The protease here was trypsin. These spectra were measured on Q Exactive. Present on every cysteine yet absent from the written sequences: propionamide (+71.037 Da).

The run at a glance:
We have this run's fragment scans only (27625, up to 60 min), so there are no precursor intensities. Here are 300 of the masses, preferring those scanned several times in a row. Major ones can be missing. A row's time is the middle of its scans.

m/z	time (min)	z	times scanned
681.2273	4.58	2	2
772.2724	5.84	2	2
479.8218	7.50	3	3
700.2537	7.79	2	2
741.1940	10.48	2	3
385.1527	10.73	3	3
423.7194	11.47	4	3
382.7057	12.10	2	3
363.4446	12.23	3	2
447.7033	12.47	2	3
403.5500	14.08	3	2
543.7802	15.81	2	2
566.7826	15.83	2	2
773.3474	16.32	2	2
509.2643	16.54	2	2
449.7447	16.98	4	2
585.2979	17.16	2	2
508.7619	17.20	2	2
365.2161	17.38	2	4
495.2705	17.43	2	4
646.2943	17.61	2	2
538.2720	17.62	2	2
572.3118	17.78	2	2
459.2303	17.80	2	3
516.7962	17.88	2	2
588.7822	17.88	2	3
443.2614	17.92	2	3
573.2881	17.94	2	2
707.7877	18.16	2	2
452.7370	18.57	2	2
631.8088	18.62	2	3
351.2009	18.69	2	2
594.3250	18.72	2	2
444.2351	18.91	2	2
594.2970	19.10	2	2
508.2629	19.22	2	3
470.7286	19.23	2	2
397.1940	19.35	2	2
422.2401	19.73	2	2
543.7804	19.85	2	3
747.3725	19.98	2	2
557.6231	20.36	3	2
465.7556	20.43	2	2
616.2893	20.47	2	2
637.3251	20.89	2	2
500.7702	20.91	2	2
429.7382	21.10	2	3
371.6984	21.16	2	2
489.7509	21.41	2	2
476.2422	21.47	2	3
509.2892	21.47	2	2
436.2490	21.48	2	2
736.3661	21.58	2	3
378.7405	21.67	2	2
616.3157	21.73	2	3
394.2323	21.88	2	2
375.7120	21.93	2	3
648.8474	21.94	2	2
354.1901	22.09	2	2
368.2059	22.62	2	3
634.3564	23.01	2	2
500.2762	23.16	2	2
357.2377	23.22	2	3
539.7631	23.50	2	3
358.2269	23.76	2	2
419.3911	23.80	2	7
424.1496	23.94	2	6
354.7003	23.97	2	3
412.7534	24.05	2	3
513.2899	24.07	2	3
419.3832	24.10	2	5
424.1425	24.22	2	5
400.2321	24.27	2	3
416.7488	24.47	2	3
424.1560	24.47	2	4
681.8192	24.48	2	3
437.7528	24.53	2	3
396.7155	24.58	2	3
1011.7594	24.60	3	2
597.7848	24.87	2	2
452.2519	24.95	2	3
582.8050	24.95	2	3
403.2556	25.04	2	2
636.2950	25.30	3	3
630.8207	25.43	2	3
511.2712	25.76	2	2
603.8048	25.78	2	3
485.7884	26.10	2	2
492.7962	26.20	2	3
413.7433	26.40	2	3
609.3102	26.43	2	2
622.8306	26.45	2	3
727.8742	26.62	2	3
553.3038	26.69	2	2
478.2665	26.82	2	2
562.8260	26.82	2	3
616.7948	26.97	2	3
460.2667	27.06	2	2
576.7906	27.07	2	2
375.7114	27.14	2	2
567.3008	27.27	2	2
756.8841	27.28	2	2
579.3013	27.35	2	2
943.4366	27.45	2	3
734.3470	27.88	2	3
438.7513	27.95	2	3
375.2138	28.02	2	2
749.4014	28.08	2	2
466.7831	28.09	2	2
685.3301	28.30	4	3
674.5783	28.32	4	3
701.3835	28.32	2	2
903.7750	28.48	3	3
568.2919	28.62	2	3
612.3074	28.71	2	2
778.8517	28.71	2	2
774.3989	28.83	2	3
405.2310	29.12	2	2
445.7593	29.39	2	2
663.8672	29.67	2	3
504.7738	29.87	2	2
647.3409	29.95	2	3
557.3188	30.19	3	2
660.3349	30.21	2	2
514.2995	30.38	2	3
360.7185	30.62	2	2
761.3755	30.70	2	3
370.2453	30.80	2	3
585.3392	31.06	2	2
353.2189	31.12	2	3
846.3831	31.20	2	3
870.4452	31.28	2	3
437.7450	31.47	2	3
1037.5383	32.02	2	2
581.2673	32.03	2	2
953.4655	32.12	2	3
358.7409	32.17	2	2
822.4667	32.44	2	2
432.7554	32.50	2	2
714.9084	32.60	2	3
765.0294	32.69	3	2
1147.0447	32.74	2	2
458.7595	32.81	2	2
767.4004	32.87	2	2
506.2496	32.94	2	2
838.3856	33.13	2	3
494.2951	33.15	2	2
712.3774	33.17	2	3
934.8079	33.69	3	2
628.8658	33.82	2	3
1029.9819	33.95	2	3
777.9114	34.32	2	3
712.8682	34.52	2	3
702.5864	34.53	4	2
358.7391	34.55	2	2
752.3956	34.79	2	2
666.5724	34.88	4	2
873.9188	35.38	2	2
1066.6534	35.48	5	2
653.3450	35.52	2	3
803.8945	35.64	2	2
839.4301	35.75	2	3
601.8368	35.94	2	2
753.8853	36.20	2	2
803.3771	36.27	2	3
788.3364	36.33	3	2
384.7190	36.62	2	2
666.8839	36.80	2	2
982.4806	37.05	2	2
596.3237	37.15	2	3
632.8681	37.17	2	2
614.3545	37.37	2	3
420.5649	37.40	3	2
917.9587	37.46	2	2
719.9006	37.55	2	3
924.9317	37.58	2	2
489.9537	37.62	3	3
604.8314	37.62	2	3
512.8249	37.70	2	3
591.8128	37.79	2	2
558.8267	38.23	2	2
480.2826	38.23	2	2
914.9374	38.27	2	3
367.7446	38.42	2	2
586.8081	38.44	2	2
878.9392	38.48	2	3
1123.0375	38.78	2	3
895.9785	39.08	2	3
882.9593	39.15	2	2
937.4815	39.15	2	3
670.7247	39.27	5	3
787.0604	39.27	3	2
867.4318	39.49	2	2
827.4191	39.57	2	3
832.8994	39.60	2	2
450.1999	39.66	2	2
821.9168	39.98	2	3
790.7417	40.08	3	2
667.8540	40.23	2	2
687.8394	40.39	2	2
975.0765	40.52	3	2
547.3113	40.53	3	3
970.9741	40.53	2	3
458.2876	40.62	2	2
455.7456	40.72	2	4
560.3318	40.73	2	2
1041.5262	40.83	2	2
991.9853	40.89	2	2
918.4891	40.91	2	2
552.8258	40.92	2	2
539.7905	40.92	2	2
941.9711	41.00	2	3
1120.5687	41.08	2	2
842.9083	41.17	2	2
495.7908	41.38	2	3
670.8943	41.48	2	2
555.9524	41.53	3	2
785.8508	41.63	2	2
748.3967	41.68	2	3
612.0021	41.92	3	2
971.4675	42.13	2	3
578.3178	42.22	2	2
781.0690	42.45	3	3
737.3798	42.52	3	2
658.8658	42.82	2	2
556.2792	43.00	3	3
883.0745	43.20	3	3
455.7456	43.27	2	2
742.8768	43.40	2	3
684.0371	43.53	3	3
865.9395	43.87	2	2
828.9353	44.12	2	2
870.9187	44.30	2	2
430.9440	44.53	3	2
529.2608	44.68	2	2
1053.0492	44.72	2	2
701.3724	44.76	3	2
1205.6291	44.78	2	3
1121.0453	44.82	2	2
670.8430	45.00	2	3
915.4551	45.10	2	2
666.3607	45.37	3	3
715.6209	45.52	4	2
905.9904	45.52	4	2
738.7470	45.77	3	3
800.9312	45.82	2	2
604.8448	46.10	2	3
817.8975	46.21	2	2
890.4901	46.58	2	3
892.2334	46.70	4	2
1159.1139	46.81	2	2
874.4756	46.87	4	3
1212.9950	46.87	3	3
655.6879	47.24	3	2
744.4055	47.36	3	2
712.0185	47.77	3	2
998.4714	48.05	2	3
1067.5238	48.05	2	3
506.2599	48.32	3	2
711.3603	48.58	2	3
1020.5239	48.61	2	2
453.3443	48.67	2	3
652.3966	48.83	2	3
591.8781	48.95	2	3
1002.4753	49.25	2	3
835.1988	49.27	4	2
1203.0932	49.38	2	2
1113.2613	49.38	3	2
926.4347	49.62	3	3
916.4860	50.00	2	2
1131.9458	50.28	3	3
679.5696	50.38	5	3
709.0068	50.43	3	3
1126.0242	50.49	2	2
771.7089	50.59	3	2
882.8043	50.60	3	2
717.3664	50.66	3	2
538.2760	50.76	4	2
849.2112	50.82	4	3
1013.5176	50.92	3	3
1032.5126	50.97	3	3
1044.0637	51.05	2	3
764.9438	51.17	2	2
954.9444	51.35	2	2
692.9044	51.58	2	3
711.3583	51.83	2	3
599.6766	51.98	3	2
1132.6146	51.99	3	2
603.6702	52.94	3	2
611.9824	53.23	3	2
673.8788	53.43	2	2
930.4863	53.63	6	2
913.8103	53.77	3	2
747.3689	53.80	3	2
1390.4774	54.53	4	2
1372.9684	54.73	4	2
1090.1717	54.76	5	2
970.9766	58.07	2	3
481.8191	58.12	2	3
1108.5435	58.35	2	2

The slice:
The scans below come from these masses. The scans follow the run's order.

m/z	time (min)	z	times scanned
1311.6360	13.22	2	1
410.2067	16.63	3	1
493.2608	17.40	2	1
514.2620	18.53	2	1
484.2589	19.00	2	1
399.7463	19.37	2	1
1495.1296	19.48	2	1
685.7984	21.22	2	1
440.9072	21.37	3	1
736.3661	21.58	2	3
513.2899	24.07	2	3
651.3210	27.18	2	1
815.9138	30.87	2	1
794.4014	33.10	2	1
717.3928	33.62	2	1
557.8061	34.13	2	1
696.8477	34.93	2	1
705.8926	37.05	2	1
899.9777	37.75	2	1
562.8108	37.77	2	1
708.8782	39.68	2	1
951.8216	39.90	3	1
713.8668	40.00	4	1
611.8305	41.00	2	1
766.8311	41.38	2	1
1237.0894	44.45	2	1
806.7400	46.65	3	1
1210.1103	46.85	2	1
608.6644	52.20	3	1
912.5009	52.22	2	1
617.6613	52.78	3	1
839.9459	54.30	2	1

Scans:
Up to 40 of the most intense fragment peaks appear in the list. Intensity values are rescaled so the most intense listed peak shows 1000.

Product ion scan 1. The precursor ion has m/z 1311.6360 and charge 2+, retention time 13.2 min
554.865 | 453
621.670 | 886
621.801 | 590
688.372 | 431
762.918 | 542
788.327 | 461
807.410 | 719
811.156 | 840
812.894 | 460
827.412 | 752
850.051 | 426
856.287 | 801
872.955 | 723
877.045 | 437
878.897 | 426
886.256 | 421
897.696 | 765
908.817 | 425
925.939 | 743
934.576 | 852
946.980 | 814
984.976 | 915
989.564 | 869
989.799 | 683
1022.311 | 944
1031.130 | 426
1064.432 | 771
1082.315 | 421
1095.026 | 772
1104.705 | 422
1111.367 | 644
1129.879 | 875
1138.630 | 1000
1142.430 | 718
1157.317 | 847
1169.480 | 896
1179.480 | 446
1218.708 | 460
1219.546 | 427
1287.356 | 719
Identified fragments: -
Likeliest peptide: none found

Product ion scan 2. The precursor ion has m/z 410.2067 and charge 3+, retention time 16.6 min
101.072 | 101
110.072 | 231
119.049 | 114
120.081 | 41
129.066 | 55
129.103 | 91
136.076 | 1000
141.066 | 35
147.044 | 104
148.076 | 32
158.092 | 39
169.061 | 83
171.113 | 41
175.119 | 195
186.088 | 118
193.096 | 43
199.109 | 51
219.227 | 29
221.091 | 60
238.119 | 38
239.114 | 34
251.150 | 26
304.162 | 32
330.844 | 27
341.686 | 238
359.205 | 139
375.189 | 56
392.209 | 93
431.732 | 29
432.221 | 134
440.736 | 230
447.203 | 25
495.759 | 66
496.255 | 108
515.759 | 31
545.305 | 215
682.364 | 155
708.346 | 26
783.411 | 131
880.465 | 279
Identified fragments: {"y(1)": 175.119, "y(2)": 304.162, "y(3)": 432.221, "y(4)": 545.305, "y(5)": 682.364, "y(5)++": 341.686, "y(6)": 783.411, "y(6)++": 392.209, "y(7)": 880.465, "y(7)++": 440.736, "b(2)": 221.091, "y(1)-NH3": 158.092, "y(7)-H2O++": 431.732, "y(8)-H2O++": 495.759, "y(8)-NH3++": 496.255, "a(2)": 193.096, "internal PT-CO": 171.113, "internal GQ": 186.088, "internal PT": 199.109, "internal TH": 239.114, "internal HL": 251.150, "imm(Q)": 101.072, "imm(H)": 110.072, "imm(Y)": 136.076}
Likeliest peptide: YGQPTHLQER
P(correct): 99%
Runners-up: none

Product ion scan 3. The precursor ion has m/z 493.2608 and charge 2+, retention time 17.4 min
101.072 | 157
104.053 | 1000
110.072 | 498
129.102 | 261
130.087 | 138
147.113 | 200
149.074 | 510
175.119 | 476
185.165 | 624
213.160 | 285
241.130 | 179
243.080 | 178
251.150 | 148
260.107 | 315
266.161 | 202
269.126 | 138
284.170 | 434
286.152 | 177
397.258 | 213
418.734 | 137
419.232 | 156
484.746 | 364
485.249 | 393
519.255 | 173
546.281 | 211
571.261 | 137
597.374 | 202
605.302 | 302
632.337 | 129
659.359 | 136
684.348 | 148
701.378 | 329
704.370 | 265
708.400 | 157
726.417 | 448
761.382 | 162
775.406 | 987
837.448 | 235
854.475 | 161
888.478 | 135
Identified fragments: {"y(1)": 147.113, "y(2)": 284.170, "y(3)": 397.258, "y(5)": 597.374, "y(6)": 726.417, "y(7)": 854.475, "b(2)": 260.107, "y(1)-H2O": 129.102, "y(1)-NH3": 130.087, "y(2)-H2O": 266.161, "y(6)-H2O": 708.400, "y(7)-NH3": 837.448, "y(7)-H2O++": 418.734, "y(7)-NH3++": 419.232, "b(2)-NH3": 243.080, "b(5)-H2O": 571.261, "b(6)-H2O": 684.348, "prec-NH3++": 484.746, "internal VL-CO": 185.165, "internal VL": 213.160, "internal LH": 251.150, "imm(Q)": 101.072, "imm(M)": 104.053, "imm(H)": 110.072, "prec-NH3++ M+1": 485.249}
Likeliest peptide: MQETVLHK
P(correct): 99%
Runners-up: none

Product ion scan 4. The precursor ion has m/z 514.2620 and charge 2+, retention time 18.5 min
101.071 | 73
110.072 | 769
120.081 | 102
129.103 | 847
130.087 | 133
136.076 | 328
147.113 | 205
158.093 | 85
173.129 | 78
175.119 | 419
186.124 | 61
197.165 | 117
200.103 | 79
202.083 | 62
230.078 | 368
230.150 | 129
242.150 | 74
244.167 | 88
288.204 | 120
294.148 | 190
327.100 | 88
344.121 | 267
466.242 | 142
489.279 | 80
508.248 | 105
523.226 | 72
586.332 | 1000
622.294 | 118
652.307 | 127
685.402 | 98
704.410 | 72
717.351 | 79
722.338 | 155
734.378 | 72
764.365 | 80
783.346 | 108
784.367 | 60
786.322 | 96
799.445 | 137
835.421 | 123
Identified fragments: {"y(1)": 147.113, "y(2)": 294.148, "y(6)": 786.322, "b(6)": 734.378, "y(1)-H2O": 129.103, "y(1)-NH3": 130.087, "y(2)-CH4SO": 230.150, "y(6)-CH4SO": 722.338, "y(7)-CH4SO": 835.421, "b(6)-NH3": 717.351, "imm(Y)": 136.076}
Likeliest peptide: KIDVYDM(ox)K
P(correct): 90%
Runners-up: none
Probable co-eluting peptide: HEQGAVHMADGYAR (3+), giving y(1) 175.119, y(4) 466.242, b(5) 523.226, b(6) 622.294, y(6) 652.307, y(7) 783.346

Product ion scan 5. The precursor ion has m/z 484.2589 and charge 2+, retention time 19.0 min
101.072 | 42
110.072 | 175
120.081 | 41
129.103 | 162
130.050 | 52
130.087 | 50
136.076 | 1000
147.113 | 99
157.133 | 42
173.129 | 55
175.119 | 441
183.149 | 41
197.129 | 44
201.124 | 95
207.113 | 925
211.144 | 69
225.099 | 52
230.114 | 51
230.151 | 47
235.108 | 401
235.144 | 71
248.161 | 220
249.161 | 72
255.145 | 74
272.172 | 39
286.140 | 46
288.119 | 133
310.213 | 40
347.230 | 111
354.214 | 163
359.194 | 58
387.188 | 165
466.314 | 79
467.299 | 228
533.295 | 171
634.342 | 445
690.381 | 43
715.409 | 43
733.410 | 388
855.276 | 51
Identified fragments: {"y(1)": 147.113, "y(2)": 248.161, "y(3)": 347.230, "y(5)": 533.295, "y(6)": 634.342, "y(7)": 733.410, "b(2)": 235.108, "y(1)-H2O": 129.103, "y(1)-NH3": 130.087, "y(2)-H2O": 230.151, "a(2)": 207.113, "internal VT-CO": 173.129, "internal VT": 201.124, "internal GEV": 286.140, "internal TGE": 288.119, "internal VTGE": 387.188, "imm(Y)": 136.076}
Likeliest peptide: AYVTGEVTK
P(correct): 99%
Runners-up: none

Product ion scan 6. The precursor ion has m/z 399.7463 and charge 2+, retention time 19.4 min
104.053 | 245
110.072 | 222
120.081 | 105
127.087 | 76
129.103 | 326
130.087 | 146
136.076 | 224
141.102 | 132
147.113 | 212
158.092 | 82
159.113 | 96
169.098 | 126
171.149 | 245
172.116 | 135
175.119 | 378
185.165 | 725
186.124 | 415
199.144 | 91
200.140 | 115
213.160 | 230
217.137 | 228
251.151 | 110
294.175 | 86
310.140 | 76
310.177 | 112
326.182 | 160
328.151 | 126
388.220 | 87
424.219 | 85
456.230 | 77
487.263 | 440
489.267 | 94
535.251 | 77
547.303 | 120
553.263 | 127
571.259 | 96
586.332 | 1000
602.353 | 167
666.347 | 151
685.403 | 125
Identified fragments: {"y(1)": 175.119, "y(5)": 487.263, "y(6)": 586.332, "y(7)": 685.403, "b(2)": 213.160, "y(1)-NH3": 158.092, "y(3)-NH3": 326.182, "a(2)": 185.165}
Likeliest peptide: LVVGSPAR
P(correct): 80%
Runners-up: none

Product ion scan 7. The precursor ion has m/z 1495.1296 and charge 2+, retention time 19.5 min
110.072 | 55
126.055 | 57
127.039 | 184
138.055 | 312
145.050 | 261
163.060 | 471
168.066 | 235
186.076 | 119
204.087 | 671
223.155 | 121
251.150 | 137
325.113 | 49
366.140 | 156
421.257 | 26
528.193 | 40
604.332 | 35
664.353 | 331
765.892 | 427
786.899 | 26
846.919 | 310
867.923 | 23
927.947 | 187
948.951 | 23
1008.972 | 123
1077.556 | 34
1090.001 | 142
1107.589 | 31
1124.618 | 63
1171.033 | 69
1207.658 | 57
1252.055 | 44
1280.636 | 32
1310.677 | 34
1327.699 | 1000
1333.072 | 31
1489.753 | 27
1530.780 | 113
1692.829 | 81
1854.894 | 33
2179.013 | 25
Identified fragments: -
Likeliest peptide: not identified

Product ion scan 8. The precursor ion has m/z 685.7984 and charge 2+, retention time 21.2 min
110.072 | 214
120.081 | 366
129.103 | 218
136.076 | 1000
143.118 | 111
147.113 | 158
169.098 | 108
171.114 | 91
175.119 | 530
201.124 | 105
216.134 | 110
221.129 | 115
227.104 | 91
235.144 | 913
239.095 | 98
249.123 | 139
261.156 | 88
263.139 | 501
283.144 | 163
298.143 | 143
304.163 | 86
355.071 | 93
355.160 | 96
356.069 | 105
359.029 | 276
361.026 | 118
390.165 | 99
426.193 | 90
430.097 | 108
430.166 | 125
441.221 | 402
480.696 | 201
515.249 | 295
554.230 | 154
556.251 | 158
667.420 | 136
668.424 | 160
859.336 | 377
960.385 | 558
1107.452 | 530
Identified fragments: {"y(1)": 175.119, "y(2)": 304.163, "y(3)": 441.221, "y(4)": 556.251, "y(6)": 859.336, "y(7)": 960.385, "y(7)++": 480.696, "y(8)": 1107.452, "y(8)++": 554.230, "b(2)": 263.139, "a(2)": 235.144, "internal FT-CO": 221.129, "internal FT": 249.123, "imm(H)": 110.072, "imm(F)": 120.081, "imm(Y)": 136.076}
Likeliest peptide: VYFTCEDHER with an M+1 precursor
P(correct): 99%
Runners-up: none

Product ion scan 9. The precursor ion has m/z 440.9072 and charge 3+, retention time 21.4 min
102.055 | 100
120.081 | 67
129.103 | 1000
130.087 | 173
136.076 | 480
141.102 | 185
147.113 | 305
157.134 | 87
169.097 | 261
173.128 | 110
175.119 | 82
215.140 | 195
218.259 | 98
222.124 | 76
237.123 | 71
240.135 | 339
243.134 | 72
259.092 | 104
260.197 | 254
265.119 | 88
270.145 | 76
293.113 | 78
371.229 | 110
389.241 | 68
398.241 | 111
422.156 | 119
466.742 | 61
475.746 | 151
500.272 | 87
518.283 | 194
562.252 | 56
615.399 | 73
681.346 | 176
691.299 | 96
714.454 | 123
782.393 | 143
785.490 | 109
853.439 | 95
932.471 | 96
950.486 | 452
Identified fragments: {"y(1)": 147.113, "y(2)": 260.197, "y(3)": 389.241, "y(4)": 518.283, "y(5)": 681.346, "y(6)": 782.393, "y(7)": 853.439, "y(8)": 950.486, "y(8)++": 475.746, "b(2)": 243.134, "b(3)": 371.229, "b(8)": 932.471, "b(8)++": 466.742, "y(1)-H2O": 129.103, "y(1)-NH3": 130.087, "y(4)-H2O": 500.272, "a(2)": 215.140, "internal PA-CO": 141.102, "internal PA": 169.097, "internal TY-CO": 237.123, "internal EE": 259.092, "internal TY": 265.119, "internal PAT": 270.145, "internal YE": 293.113, "internal KPAT": 398.241, "internal YEE": 422.156, "internal PATYE": 562.252, "internal PATYEE": 691.299, "imm(E)": 102.055, "imm(Y)": 136.076}
Likeliest peptide: LEKPATYEEIK
P(correct): 99%
Runners-up: none

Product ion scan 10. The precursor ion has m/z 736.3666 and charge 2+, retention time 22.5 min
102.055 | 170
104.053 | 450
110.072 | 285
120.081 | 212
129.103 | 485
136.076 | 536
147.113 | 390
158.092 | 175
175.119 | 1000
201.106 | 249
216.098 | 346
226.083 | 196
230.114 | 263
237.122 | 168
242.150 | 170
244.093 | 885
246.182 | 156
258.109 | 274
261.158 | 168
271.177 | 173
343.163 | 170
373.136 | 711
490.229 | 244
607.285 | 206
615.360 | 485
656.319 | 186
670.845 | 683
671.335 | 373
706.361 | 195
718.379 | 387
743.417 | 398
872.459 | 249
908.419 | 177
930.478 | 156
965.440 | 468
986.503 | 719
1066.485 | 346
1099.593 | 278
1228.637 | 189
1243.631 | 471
Identified fragments: {"y(1)": 175.119, "y(7)": 615.360, "y(8)": 743.417, "y(9)": 872.459, "y(10)": 986.503, "y(11)": 1099.593, "y(12)": 1228.637, "b(2)": 244.093, "b(3)": 373.136, "y(1)-NH3": 158.092, "y(2)-NH3": 271.177, "b(2)-H2O": 226.083, "a(2)": 216.098, "internal EQ-CO": 230.114, "internal EQ": 258.109, "imm(E)": 102.055}
Likeliest peptide: NEEINEQGGAAALR
P(correct): 90%
Runners-up: none

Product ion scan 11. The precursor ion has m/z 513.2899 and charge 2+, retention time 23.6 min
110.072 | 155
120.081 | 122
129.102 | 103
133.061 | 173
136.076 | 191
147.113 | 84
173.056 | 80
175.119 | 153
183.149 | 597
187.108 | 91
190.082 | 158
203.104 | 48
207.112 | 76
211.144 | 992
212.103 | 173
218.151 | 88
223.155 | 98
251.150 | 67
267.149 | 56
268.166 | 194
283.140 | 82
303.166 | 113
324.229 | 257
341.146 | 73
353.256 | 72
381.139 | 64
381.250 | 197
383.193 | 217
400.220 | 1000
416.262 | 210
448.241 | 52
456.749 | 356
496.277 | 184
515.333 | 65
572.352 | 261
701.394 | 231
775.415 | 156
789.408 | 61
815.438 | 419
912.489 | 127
Identified fragments: {"y(1)": 175.119, "y(4)": 416.262, "y(5)": 515.333, "y(6)": 572.352, "y(7)": 701.394, "y(8)": 815.438, "y(9)": 912.489, "y(9)++": 456.749, "b(2)": 211.144, "a(2)": 183.149, "internal PN": 212.103, "internal PNE": 341.146}
Likeliest peptide: LPNEGVGLAR
P(correct): 99%
Runners-up: none

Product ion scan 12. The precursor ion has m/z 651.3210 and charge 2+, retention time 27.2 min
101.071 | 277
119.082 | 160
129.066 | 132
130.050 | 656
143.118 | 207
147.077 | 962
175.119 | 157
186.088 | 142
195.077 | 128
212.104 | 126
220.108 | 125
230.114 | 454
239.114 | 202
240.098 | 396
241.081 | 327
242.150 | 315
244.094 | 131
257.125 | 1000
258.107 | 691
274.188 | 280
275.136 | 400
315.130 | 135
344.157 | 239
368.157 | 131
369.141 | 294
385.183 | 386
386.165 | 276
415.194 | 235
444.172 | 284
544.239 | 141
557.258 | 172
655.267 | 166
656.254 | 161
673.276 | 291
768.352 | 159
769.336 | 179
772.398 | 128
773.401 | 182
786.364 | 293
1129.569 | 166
Identified fragments: {"y(1)": 147.077, "y(2)": 275.136, "b(2)": 230.114, "b(3)": 344.157, "b(4)": 415.194, "b(5)": 544.239, "b(6)": 673.276, "b(7)": 786.364, "y(1)-H2O": 129.066, "y(1)-NH3": 130.050, "y(2)-H2O": 257.125, "y(2)-NH3": 258.107, "y(3)-H2O": 385.183, "y(3)-NH3": 386.165, "b(2)-H2O": 212.104, "b(6)-H2O": 655.267, "b(6)-NH3": 656.254, "b(7)-H2O": 768.352, "b(7)-NH3": 769.336, "internal NA": 186.088, "internal IQ": 242.150, "internal NAE": 315.130, "internal NAEE": 444.172, "imm(Q)": 101.071}
Likeliest peptide: TQNAEEIIQQQ
P(correct): 99%
Runners-up: none

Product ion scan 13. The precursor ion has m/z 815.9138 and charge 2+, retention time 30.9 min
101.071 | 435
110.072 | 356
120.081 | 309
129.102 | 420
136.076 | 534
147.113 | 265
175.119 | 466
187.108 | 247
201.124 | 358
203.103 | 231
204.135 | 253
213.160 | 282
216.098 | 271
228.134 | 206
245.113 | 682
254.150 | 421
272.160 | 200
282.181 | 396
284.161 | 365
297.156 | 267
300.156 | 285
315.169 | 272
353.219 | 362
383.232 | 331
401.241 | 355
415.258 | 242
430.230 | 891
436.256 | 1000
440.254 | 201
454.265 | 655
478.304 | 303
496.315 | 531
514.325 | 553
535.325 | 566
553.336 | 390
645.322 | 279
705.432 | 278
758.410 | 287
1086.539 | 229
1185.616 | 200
Identified fragments: {"y(1)": 147.113, "y(2)": 204.135, "y(4)": 430.230, "y(6)": 645.322, "y(7)": 758.410, "y(10)": 1086.539, "y(11)": 1185.616, "b(2)": 187.108, "b(3)": 315.169, "y(1)-H2O": 129.102, "b(3)-H2O": 297.156, "imm(Q)": 101.071}
Likeliest peptide: VSQMVDNVLSQPEGK
P(correct): 99%
Runners-up: none

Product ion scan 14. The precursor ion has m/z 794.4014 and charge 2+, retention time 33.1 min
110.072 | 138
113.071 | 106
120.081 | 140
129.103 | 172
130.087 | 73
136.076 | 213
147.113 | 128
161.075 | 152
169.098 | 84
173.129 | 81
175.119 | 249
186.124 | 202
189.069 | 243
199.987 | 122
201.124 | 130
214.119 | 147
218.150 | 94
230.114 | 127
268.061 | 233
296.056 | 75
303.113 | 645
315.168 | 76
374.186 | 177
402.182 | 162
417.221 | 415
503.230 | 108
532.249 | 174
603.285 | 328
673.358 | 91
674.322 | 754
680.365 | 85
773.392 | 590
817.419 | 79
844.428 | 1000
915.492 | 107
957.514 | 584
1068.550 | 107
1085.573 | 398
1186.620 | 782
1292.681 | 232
Identified fragments: {"y(1)": 175.119, "y(3)": 417.221, "y(4)": 532.249, "y(5)": 603.285, "y(6)": 674.322, "y(7)": 773.392, "y(8)": 844.428, "y(9)": 957.514, "y(10)": 1085.573, "y(11)": 1186.620, "b(2)": 189.069, "b(3)": 303.113, "b(4)": 402.182, "b(5)": 503.230, "y(10)-NH3": 1068.550, "a(2)": 161.075, "a(4)": 374.186, "internal VT-CO": 173.129, "internal NV-CO": 186.124, "internal VT": 201.124, "internal NV": 214.119, "internal TQ": 230.114, "internal NVT": 315.168}
Likeliest peptide: GMNVTQLAVAADNQR
P(correct): 99%
Runners-up: none

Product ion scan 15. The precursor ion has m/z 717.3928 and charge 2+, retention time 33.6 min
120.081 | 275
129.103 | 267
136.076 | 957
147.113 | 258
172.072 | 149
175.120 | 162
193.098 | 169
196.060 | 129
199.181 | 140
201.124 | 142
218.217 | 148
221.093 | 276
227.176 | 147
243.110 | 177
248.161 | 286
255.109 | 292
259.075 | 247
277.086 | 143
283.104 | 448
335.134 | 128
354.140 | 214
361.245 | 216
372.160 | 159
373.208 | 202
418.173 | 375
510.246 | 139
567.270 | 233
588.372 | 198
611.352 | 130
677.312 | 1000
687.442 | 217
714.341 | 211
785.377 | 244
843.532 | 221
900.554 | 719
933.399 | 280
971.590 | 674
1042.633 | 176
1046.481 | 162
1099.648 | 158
Identified fragments: {"y(1)": 147.113, "y(2)": 248.161, "y(3)": 361.245, "y(5)": 588.372, "y(6)": 687.442, "y(8)": 843.532, "y(9)": 900.554, "y(10)": 971.590, "y(11)": 1042.633, "y(12)": 1099.648, "b(2)": 221.093, "b(3)": 335.134, "y(1)-H2O": 129.103, "a(2)": 193.098, "internal GN": 172.072, "internal II-CO": 199.181, "internal II": 227.176, "internal NGA": 243.110, "imm(Y)": 136.076}
Likeliest peptide: YGNGAAGGVVNIITK
P(correct): 99%
Runners-up: none

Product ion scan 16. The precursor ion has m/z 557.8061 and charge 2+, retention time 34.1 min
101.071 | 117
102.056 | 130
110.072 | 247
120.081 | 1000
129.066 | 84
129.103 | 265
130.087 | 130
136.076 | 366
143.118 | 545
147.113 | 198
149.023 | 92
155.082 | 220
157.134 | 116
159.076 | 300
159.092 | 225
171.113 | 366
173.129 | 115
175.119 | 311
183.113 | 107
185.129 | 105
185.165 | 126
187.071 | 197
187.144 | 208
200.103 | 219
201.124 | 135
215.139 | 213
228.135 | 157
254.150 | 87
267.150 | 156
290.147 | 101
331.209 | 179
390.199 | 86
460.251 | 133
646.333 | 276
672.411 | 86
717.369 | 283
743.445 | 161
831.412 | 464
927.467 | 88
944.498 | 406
Identified fragments: {"y(1)": 175.119, "y(3)": 331.209, "y(4)": 460.251, "y(5)": 646.333, "y(6)": 717.369, "y(7)": 831.412, "y(8)": 944.498, "b(2)": 171.113, "y(8)-NH3": 927.467, "a(2)": 143.118, "imm(E)": 102.056, "imm(W)": 159.092}
Likeliest peptide: AVLNAWEGVR
P(correct): 99%
Runners-up: none

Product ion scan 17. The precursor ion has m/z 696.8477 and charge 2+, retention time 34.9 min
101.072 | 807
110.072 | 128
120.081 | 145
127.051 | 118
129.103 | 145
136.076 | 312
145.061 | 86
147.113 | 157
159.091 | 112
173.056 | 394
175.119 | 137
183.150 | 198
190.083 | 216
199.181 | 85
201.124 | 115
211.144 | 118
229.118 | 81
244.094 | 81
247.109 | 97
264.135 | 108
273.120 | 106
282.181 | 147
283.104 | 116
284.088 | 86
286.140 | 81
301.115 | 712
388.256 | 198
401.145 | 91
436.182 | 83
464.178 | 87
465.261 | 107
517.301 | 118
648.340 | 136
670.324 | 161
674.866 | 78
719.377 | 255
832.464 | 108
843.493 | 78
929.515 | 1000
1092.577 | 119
Identified fragments: {"y(1)": 147.113, "y(4)": 388.256, "y(5)": 517.301, "y(6)": 648.340, "y(7)": 719.377, "y(8)": 832.464, "y(9)": 929.515, "y(9)++": 465.261, "y(10)": 1092.577, "b(2)": 173.056, "b(3)": 301.115, "b(4)": 464.178, "y(1)-H2O": 129.103, "b(3)-H2O": 283.104, "b(3)-NH3": 284.088, "a(2)": 145.061, "a(3)": 273.120, "a(4)": 436.182, "internal PI-CO": 183.150, "internal PI": 211.144, "internal DQ": 244.094, "internal PIA": 282.181, "imm(Q)": 101.072, "imm(Y)": 136.076}
Likeliest peptide: GDQYPIAMEGALK
P(correct): 99%
Runners-up: none

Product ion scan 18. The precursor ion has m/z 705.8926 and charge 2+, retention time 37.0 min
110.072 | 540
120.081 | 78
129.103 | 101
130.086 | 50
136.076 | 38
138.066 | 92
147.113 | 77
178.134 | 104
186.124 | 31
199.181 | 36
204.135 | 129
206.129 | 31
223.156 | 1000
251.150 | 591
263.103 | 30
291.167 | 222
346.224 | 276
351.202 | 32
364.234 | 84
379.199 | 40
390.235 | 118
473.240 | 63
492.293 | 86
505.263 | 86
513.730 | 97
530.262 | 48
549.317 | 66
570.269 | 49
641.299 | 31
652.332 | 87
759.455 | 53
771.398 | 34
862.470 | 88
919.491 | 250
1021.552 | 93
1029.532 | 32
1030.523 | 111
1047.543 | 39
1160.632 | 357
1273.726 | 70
Identified fragments: {"y(1)": 147.113, "y(2)": 204.135, "y(3)": 291.167, "y(4)": 390.235, "y(5)": 505.263, "y(6)": 652.332, "y(8)": 862.470, "y(9)": 919.491, "y(10)": 1047.543, "y(11)": 1160.632, "y(12)": 1273.726, "b(2)": 251.150, "b(3)": 364.234, "b(4)": 492.293, "b(5)": 549.317, "b(7)": 759.455, "b(9)": 1021.552, "y(1)-H2O": 129.103, "y(1)-NH3": 130.086, "y(2)-H2O": 186.124, "y(10)-H2O": 1029.532, "y(10)-NH3": 1030.523, "b(3)-H2O": 346.224, "a(2)": 223.156, "internal FD": 263.103, "internal PLFD": 473.240, "imm(H)": 110.072, "imm(F)": 120.081}
Likeliest peptide: HILQGPLFDVSGK
P(correct): 99%
Runners-up: none

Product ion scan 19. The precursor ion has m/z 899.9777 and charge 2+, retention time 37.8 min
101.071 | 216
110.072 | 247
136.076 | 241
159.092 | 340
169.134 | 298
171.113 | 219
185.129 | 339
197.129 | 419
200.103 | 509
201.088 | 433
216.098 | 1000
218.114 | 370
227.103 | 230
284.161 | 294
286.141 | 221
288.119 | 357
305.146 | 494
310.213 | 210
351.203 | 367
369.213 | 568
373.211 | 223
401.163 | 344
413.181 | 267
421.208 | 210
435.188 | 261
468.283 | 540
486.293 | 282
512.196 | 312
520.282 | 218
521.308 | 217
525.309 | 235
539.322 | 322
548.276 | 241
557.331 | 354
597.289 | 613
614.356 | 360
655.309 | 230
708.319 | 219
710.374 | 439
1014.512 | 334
Identified fragments: {"y(2)": 218.114, "y(3)": 305.146, "y(6)": 614.356, "y(10)": 1014.512, "b(2)": 185.129, "b(5)": 486.293, "b(6)": 557.331, "y(2)-H2O": 200.103, "y(2)-NH3": 201.088, "y(3)-NH3": 288.119, "b(4)-H2O": 369.213, "b(5)-H2O": 468.283, "b(6)-H2O": 539.322, "internal SPV": 284.161, "internal PVI": 310.213, "internal TTVA": 373.211, "internal PTDSPV": 597.289, "imm(Q)": 101.071}
Likeliest peptide: AITTVAVEPTDSPVISQA
P(correct): 90%
Runners-up: none

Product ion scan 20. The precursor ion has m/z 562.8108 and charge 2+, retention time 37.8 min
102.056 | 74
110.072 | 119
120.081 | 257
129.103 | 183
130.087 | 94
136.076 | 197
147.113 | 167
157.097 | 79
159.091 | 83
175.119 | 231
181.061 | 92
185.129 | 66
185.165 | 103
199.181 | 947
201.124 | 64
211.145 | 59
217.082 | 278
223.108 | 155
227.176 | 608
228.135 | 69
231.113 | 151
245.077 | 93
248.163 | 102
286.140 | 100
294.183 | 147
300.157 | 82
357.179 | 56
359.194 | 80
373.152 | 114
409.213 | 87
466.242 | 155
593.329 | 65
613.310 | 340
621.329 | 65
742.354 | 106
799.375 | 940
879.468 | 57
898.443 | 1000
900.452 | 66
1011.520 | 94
Identified fragments: {"y(1)": 175.119, "y(4)": 466.242, "y(5)": 613.310, "y(6)": 742.354, "y(7)": 799.375, "y(8)": 898.443, "y(9)": 1011.520, "b(2)": 227.176, "a(2)": 199.181, "internal VG-CO": 129.103, "internal VG": 157.097, "internal VGE": 286.140, "imm(E)": 102.056, "imm(F)": 120.081, "imm(Y)": 136.076}
Likeliest peptide: LLVGEFGAYR
P(correct): 99%
Runners-up: none

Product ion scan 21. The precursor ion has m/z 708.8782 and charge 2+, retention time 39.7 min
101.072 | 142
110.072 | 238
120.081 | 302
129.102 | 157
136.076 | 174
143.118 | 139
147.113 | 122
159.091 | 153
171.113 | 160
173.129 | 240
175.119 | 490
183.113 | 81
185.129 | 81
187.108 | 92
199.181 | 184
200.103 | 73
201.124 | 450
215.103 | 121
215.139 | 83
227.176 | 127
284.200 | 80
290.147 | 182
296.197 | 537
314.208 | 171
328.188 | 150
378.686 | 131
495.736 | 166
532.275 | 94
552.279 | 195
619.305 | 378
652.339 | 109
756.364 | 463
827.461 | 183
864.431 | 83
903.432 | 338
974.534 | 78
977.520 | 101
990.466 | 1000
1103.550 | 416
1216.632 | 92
Identified fragments: {"y(1)": 175.119, "y(2)": 290.147, "y(4)": 532.275, "y(5)": 619.305, "y(6)": 756.364, "y(6)++": 378.686, "y(7)": 903.432, "y(8)": 990.466, "y(8)++": 495.736, "y(9)": 1103.550, "y(9)++": 552.279, "y(10)": 1216.632, "y(11)++": 652.339, "b(2)": 201.124, "b(3)": 314.208, "b(2)-H2O": 183.113, "b(3)-H2O": 296.197, "a(2)": 173.129, "internal II-CO": 199.181, "internal II": 227.176, "imm(H)": 110.072, "imm(F)": 120.081}
Likeliest peptide: LSIISFHSLEDR
P(correct): 99%
Runners-up: none

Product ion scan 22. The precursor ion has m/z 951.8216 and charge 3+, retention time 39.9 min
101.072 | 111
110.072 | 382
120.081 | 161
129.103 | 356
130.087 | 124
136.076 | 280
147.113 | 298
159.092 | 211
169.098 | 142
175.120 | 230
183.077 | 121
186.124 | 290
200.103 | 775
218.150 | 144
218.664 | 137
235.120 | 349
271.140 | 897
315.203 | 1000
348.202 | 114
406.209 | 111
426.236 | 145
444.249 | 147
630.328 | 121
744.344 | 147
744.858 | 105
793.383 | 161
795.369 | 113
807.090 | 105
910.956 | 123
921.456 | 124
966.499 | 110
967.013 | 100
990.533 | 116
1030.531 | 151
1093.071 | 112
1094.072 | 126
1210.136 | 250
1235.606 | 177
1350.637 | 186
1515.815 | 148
Identified fragments: {"y(1)": 147.113, "y(2)": 218.150, "y(3)": 315.203, "y(4)": 444.249, "y(5)": 630.328, "y(6)": 793.383, "y(7)": 921.456, "y(10)": 1235.606, "y(11)": 1350.637, "y(12)++": 744.344, "y(19)++": 1093.071, "y(21)++": 1210.136, "b(2)": 200.103, "b(3)": 271.140, "b(18)++": 966.499, "b(19)++": 1030.531, "y(1)-H2O": 129.103, "y(1)-NH3": 130.087, "y(4)-H2O": 426.236, "b(2)-NH3": 183.077, "internal PA": 169.098, "internal PH": 235.120, "internal PHL": 348.202, "imm(Q)": 101.072, "imm(H)": 110.072, "imm(Y)": 136.076, "imm(W)": 159.092}
Likeliest peptide: AQAYPHLLVTTGLHDSQVQYWEPAK with an M+1 precursor
P(correct): 99%
Runners-up: none

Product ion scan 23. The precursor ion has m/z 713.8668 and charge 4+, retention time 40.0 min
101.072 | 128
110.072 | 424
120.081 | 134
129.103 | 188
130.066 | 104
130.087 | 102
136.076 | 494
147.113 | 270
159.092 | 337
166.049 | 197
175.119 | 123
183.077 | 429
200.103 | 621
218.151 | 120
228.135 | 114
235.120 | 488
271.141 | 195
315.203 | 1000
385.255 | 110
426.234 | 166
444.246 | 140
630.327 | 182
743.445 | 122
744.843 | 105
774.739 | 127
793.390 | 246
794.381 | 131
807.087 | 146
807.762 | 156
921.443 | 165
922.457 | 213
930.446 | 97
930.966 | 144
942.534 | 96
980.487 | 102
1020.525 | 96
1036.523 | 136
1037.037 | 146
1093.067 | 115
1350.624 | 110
Identified fragments: {"y(1)": 147.113, "y(2)": 218.151, "y(3)": 315.203, "y(4)": 444.246, "y(5)": 630.327, "y(6)": 793.390, "y(7)": 921.443, "y(8)": 1020.525, "y(11)": 1350.624, "y(16)++": 930.446, "y(18)++": 1036.523, "y(19)++": 1093.067, "y(20)+++": 774.739, "y(21)+++": 807.087, "b(2)": 200.103, "b(3)": 271.141, "y(1)-H2O": 129.103, "y(1)-NH3": 130.087, "y(4)-H2O": 426.234, "b(2)-NH3": 183.077, "internal QV": 228.135, "internal PH": 235.120, "imm(Q)": 101.072, "imm(H)": 110.072, "imm(Y)": 136.076, "imm(W)": 159.092}
Likeliest peptide: AQAYPHLLVTTGLHDSQVQYWEPAK
P(correct): 99%
Runners-up: none

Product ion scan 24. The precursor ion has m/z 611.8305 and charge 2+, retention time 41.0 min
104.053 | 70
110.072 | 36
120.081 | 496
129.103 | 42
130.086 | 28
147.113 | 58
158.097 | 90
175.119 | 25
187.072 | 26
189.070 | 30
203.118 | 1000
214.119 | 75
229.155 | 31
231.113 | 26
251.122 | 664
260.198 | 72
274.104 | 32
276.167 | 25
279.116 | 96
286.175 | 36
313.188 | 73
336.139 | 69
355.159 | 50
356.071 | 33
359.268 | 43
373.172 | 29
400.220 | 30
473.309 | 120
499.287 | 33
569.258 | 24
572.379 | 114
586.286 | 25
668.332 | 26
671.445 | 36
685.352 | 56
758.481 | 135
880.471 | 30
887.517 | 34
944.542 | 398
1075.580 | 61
Identified fragments: {"y(1)": 147.113, "y(2)": 260.198, "y(3)": 359.268, "y(4)": 473.309, "y(5)": 572.379, "y(6)": 671.445, "y(7)": 758.481, "y(8)": 887.517, "y(9)": 944.542, "y(10)": 1075.580, "b(2)": 279.116, "b(3)": 336.139, "y(1)-H2O": 129.103, "y(1)-NH3": 130.086, "a(2)": 251.122, "internal GE": 187.072, "internal MG": 189.070, "internal VN": 214.119, "internal GES": 274.104, "internal SVV": 286.175, "internal VVN": 313.188, "internal GESV": 373.172, "internal SVVN": 400.220, "imm(M)": 104.053, "imm(F)": 120.081}
Likeliest peptide: FMGESVVNVLK
P(correct): 99%
Runners-up: none

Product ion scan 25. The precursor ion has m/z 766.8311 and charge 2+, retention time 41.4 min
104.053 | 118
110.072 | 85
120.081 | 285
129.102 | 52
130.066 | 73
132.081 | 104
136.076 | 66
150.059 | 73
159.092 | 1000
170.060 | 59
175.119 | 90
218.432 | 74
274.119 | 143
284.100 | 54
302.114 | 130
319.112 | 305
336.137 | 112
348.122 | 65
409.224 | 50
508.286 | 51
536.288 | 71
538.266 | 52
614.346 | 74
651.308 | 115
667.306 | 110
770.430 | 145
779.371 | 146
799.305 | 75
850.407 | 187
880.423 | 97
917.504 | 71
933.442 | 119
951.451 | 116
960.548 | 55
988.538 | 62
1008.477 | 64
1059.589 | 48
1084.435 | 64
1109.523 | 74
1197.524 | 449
Identified fragments: {"y(1)": 150.059, "y(2)": 336.137, "b(5)": 536.288, "b(6)": 651.308, "b(8)": 779.371, "b(9)": 850.407, "b(10)": 951.451, "b(12)": 1197.524, "b(10)-H2O": 933.442, "a(5)": 508.286, "internal DW-CO": 274.119, "internal DW": 302.114, "internal TMD": 348.122, "imm(M)": 104.053, "imm(H)": 110.072, "imm(W)": 159.092}
Likeliest peptide: IGEVHDGAATMDWM
P(correct): 90%
Runners-up: LGEVHDGAATMDWM (prob. 5%)

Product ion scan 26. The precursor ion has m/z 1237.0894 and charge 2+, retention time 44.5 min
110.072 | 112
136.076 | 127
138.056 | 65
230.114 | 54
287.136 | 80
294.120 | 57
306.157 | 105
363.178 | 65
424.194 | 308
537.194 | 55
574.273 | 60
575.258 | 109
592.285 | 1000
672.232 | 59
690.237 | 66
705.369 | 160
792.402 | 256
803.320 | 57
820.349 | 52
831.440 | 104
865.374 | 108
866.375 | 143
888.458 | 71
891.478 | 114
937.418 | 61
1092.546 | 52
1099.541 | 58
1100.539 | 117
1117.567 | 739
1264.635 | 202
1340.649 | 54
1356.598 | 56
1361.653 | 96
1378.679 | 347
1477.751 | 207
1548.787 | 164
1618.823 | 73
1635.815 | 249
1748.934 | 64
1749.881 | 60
Identified fragments: {"y(2)": 230.114, "y(3)": 287.136, "y(4)": 424.194, "y(6)": 592.285, "y(7)": 705.369, "y(8)": 792.402, "y(9)": 891.478, "y(11)": 1117.567, "y(12)": 1264.635, "y(13)": 1378.679, "y(14)": 1477.751, "y(15)": 1548.787, "y(16)": 1635.815, "b(5)": 537.194, "b(13)": 1356.598, "y(6)-NH3": 575.258, "y(11)-NH3": 1100.539, "y(13)-NH3": 1361.653, "b(8)-H2O": 820.349, "internal PAH": 306.157, "internal PAHG": 363.178, "imm(H)": 110.072, "imm(Y)": 136.076}
Likeliest peptide: YSDNGSTLSAVNFPEVSLPAHGPN
P(correct): 99%
Runners-up: none

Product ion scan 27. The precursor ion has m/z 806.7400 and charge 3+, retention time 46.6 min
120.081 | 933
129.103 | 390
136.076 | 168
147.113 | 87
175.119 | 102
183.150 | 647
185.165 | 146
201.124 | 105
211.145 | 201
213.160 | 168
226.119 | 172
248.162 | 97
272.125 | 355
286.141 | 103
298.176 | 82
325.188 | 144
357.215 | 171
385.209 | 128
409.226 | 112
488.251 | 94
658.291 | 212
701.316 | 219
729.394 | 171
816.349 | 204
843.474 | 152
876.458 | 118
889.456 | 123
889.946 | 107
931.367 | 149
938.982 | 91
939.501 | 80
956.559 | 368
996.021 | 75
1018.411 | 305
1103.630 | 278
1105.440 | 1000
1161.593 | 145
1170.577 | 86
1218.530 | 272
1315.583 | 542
Identified fragments: {"y(1)": 175.119, "y(3)": 409.226, "y(5)": 701.316, "y(6)": 816.349, "y(7)": 931.367, "y(8)": 1018.411, "y(9)": 1105.440, "y(10)": 1218.530, "y(11)": 1315.583, "y(11)++": 658.291, "b(8)": 843.474, "b(9)": 956.559, "b(10)": 1103.630, "b(2)-NH3": 211.145, "b(7)-NH3++": 385.209, "internal IS": 201.124, "internal PQ": 226.119, "internal PIS": 298.176, "internal PQV": 325.188, "internal PQVY": 488.251, "imm(F)": 120.081, "imm(Y)": 136.076}
Likeliest peptide: VKPQVYAGLFPISSDDYESFR
P(correct): 99%
Runners-up: none

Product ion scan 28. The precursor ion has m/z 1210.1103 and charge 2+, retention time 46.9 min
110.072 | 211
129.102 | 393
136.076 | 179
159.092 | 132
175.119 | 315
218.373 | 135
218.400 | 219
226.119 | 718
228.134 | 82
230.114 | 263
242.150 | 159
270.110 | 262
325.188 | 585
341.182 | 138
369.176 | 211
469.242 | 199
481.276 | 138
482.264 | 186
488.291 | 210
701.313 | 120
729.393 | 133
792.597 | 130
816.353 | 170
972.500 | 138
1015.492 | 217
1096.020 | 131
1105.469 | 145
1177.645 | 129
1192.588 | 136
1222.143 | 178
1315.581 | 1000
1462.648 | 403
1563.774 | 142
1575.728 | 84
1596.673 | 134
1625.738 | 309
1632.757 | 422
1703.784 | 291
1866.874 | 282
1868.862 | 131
Identified fragments: {"y(1)": 175.119, "y(6)": 816.353, "y(11)": 1315.581, "y(12)": 1462.648, "y(13)": 1575.728, "y(14)": 1632.757, "y(15)": 1703.784, "y(19)++": 1096.020, "internal AGL": 242.150, "internal PQV": 325.188, "imm(Y)": 136.076}
Likeliest peptide: VKPQVYAGLFPISSDDYESFR with an M+1 precursor
P(correct): 99%
Runners-up: none

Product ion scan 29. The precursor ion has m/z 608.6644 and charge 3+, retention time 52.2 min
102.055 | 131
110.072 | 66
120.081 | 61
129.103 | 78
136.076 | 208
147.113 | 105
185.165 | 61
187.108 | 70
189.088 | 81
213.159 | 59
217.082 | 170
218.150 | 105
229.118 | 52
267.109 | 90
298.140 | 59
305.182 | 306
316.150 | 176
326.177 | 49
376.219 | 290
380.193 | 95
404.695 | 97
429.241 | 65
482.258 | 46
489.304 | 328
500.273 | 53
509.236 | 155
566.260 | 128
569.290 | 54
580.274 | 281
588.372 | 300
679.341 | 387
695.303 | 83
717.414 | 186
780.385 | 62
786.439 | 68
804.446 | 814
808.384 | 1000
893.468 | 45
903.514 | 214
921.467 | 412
Identified fragments: {"y(1)": 147.113, "y(2)": 218.150, "y(3)": 305.182, "y(4)": 376.219, "y(5)": 489.304, "y(6)": 588.372, "y(7)": 717.414, "y(8)": 804.446, "y(9)": 903.514, "b(3)": 380.193, "b(4)": 509.236, "b(5)": 580.274, "b(6)": 679.341, "b(7)": 808.384, "b(7)++": 404.695, "b(8)": 921.467, "y(1)-H2O": 129.103, "y(8)-H2O": 786.439, "a(7)": 780.385, "a(8)": 893.468, "internal IV-CO": 185.165, "internal VS": 187.108, "internal SE-CO": 189.088, "internal IV": 213.159, "internal SE": 217.082, "internal VE": 229.118, "internal EH": 267.109, "internal VSE-H2O": 298.140, "internal VSE": 316.150, "imm(E)": 102.055, "imm(H)": 110.072}
Likeliest peptide: IEHEAVEIVSEVLASAK
P(correct): 99%
Runners-up: none

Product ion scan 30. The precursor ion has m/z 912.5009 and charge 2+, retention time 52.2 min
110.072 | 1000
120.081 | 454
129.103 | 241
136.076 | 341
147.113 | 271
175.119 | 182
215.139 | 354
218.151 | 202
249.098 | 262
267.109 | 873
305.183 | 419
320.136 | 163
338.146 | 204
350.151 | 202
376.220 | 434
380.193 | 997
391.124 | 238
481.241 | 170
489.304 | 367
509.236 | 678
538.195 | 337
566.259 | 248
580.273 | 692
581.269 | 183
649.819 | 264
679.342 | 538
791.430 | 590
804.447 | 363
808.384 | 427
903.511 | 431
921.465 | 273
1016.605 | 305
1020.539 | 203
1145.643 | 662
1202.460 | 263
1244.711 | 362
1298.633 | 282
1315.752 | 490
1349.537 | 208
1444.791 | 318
The same neutral mass as scan 29, in a different charge state and at about the same time. Recurring here: scan 29's b(8), y(1), y(2), y(3), y(4), y(5), y(8) and y(9).
Identified fragments: {"y(1)": 147.113, "y(2)": 218.151, "y(3)": 305.183, "y(4)": 376.220, "y(5)": 489.304, "y(8)": 804.447, "y(9)": 903.511, "y(10)": 1016.605, "y(11)": 1145.643, "y(12)": 1244.711, "y(13)": 1315.752, "y(14)": 1444.791, "y(15)++": 791.430, "b(3)": 380.193, "b(4)": 509.236, "b(5)": 580.273, "b(6)": 679.342, "b(7)": 808.384, "b(8)": 921.465, "b(9)": 1020.539, "y(1)-H2O": 129.103, "a(2)": 215.139, "a(4)": 481.241, "internal EH-H2O": 249.098, "internal EH": 267.109, "internal HEA-H2O": 320.136, "internal HEA": 338.146, "imm(H)": 110.072}
Likeliest peptide: IEHEAVEIVSEVLASAK
P(correct): 90%
Runners-up: none

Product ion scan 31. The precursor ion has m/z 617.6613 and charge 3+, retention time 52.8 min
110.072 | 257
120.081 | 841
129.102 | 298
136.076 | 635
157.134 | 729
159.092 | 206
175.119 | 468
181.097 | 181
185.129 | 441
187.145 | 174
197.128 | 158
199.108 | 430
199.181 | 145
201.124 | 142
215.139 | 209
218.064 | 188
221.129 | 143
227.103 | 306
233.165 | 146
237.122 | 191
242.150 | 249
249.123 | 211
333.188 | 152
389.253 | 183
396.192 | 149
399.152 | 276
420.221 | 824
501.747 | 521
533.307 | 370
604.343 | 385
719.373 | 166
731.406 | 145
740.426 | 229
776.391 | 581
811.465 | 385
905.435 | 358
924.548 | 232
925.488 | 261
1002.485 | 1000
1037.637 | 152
Identified fragments: {"y(1)": 175.119, "y(3)": 333.188, "y(4)": 420.221, "y(5)": 533.307, "y(6)": 604.343, "y(7)": 719.373, "y(8)": 776.391, "y(9)": 905.435, "y(10)": 1002.485, "y(10)++": 501.747, "b(2)": 185.129, "b(3)": 242.150, "a(2)": 157.134, "internal PE-CO": 199.108, "internal VT": 201.124, "internal TF-CO": 221.129, "internal PE": 227.103, "internal TF": 249.123, "internal TFF": 396.192, "internal PEGD": 399.152, "imm(F)": 120.081}
Likeliest peptide: ALGVTFFLPEGDAISASR
P(correct): 99%
Runners-up: none

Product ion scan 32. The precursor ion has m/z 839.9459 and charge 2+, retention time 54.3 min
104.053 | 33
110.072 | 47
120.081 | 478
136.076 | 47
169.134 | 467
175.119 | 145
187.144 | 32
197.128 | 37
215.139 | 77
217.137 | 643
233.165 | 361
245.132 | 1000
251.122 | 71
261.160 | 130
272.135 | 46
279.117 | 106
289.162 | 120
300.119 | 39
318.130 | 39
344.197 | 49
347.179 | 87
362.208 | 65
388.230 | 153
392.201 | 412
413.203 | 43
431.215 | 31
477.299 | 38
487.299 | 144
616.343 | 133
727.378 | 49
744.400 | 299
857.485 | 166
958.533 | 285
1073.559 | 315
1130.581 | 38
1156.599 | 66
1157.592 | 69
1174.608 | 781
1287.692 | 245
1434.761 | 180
Identified fragments: {"y(1)": 175.119, "y(2)": 289.162, "y(3)": 388.230, "y(4)": 487.299, "y(5)": 616.343, "y(6)": 744.400, "y(7)": 857.485, "y(8)": 958.533, "y(9)": 1073.559, "y(10)": 1174.608, "y(11)": 1287.692, "y(12)": 1434.761, "b(2)": 245.132, "b(3)": 392.201, "y(2)-NH3": 272.135, "y(6)-NH3": 727.378, "y(10)-H2O": 1156.599, "a(2)": 217.137, "internal IT-CO": 187.144, "internal IT-H2O": 197.128, "internal IT": 215.139, "internal FI-CO": 233.165, "internal MF-CO": 251.122, "internal FI": 261.160, "internal MF": 279.117, "internal TDT-H2O": 300.119, "internal TDT": 318.130, "internal FIT-H2O": 344.197, "internal FIT": 362.208, "internal ITDT": 431.215, "imm(M)": 104.053, "imm(F)": 120.081}
Likeliest peptide: LMFITDTIQEVVNR
P(correct): 99%
Runners-up: none

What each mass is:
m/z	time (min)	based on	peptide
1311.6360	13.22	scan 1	unknown
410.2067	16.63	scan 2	YGQPTHLQER
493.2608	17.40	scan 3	MQETVLHK
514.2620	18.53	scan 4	KIDVYDM(ox)K
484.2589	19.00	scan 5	AYVTGEVTK
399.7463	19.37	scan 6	LVVGSPAR (uncertain)
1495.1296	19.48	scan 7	unknown
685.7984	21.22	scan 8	VYFTCEDHER with an M+1 precursor
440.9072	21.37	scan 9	LEKPATYEEIK
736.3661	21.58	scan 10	NEEINEQGGAAALR
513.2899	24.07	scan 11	LPNEGVGLAR
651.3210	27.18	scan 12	TQNAEEIIQQQ
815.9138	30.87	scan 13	VSQMVDNVLSQPEGK
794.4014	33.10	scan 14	GMNVTQLAVAADNQR
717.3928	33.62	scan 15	YGNGAAGGVVNIITK
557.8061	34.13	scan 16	AVLNAWEGVR
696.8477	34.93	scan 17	GDQYPIAMEGALK
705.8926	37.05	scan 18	HILQGPLFDVSGK
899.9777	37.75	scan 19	AITTVAVEPTDSPVISQA
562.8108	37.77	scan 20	LLVGEFGAYR
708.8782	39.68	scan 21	LSIISFHSLEDR
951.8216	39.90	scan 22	AQAYPHLLVTTGLHDSQVQYWEPAK with an M+1 precursor
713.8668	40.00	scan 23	AQAYPHLLVTTGLHDSQVQYWEPAK
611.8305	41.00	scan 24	FMGESVVNVLK
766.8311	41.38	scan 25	IGEVHDGAATMDWM
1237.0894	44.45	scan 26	YSDNGSTLSAVNFPEVSLPAHGPN
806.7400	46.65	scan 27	VKPQVYAGLFPISSDDYESFR
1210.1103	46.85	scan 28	VKPQVYAGLFPISSDDYESFR with an M+1 precursor
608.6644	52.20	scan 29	IEHEAVEIVSEVLASAK
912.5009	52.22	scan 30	IEHEAVEIVSEVLASAK
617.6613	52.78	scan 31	ALGVTFFLPEGDAISASR
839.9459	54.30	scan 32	LMFITDTIQEVVNR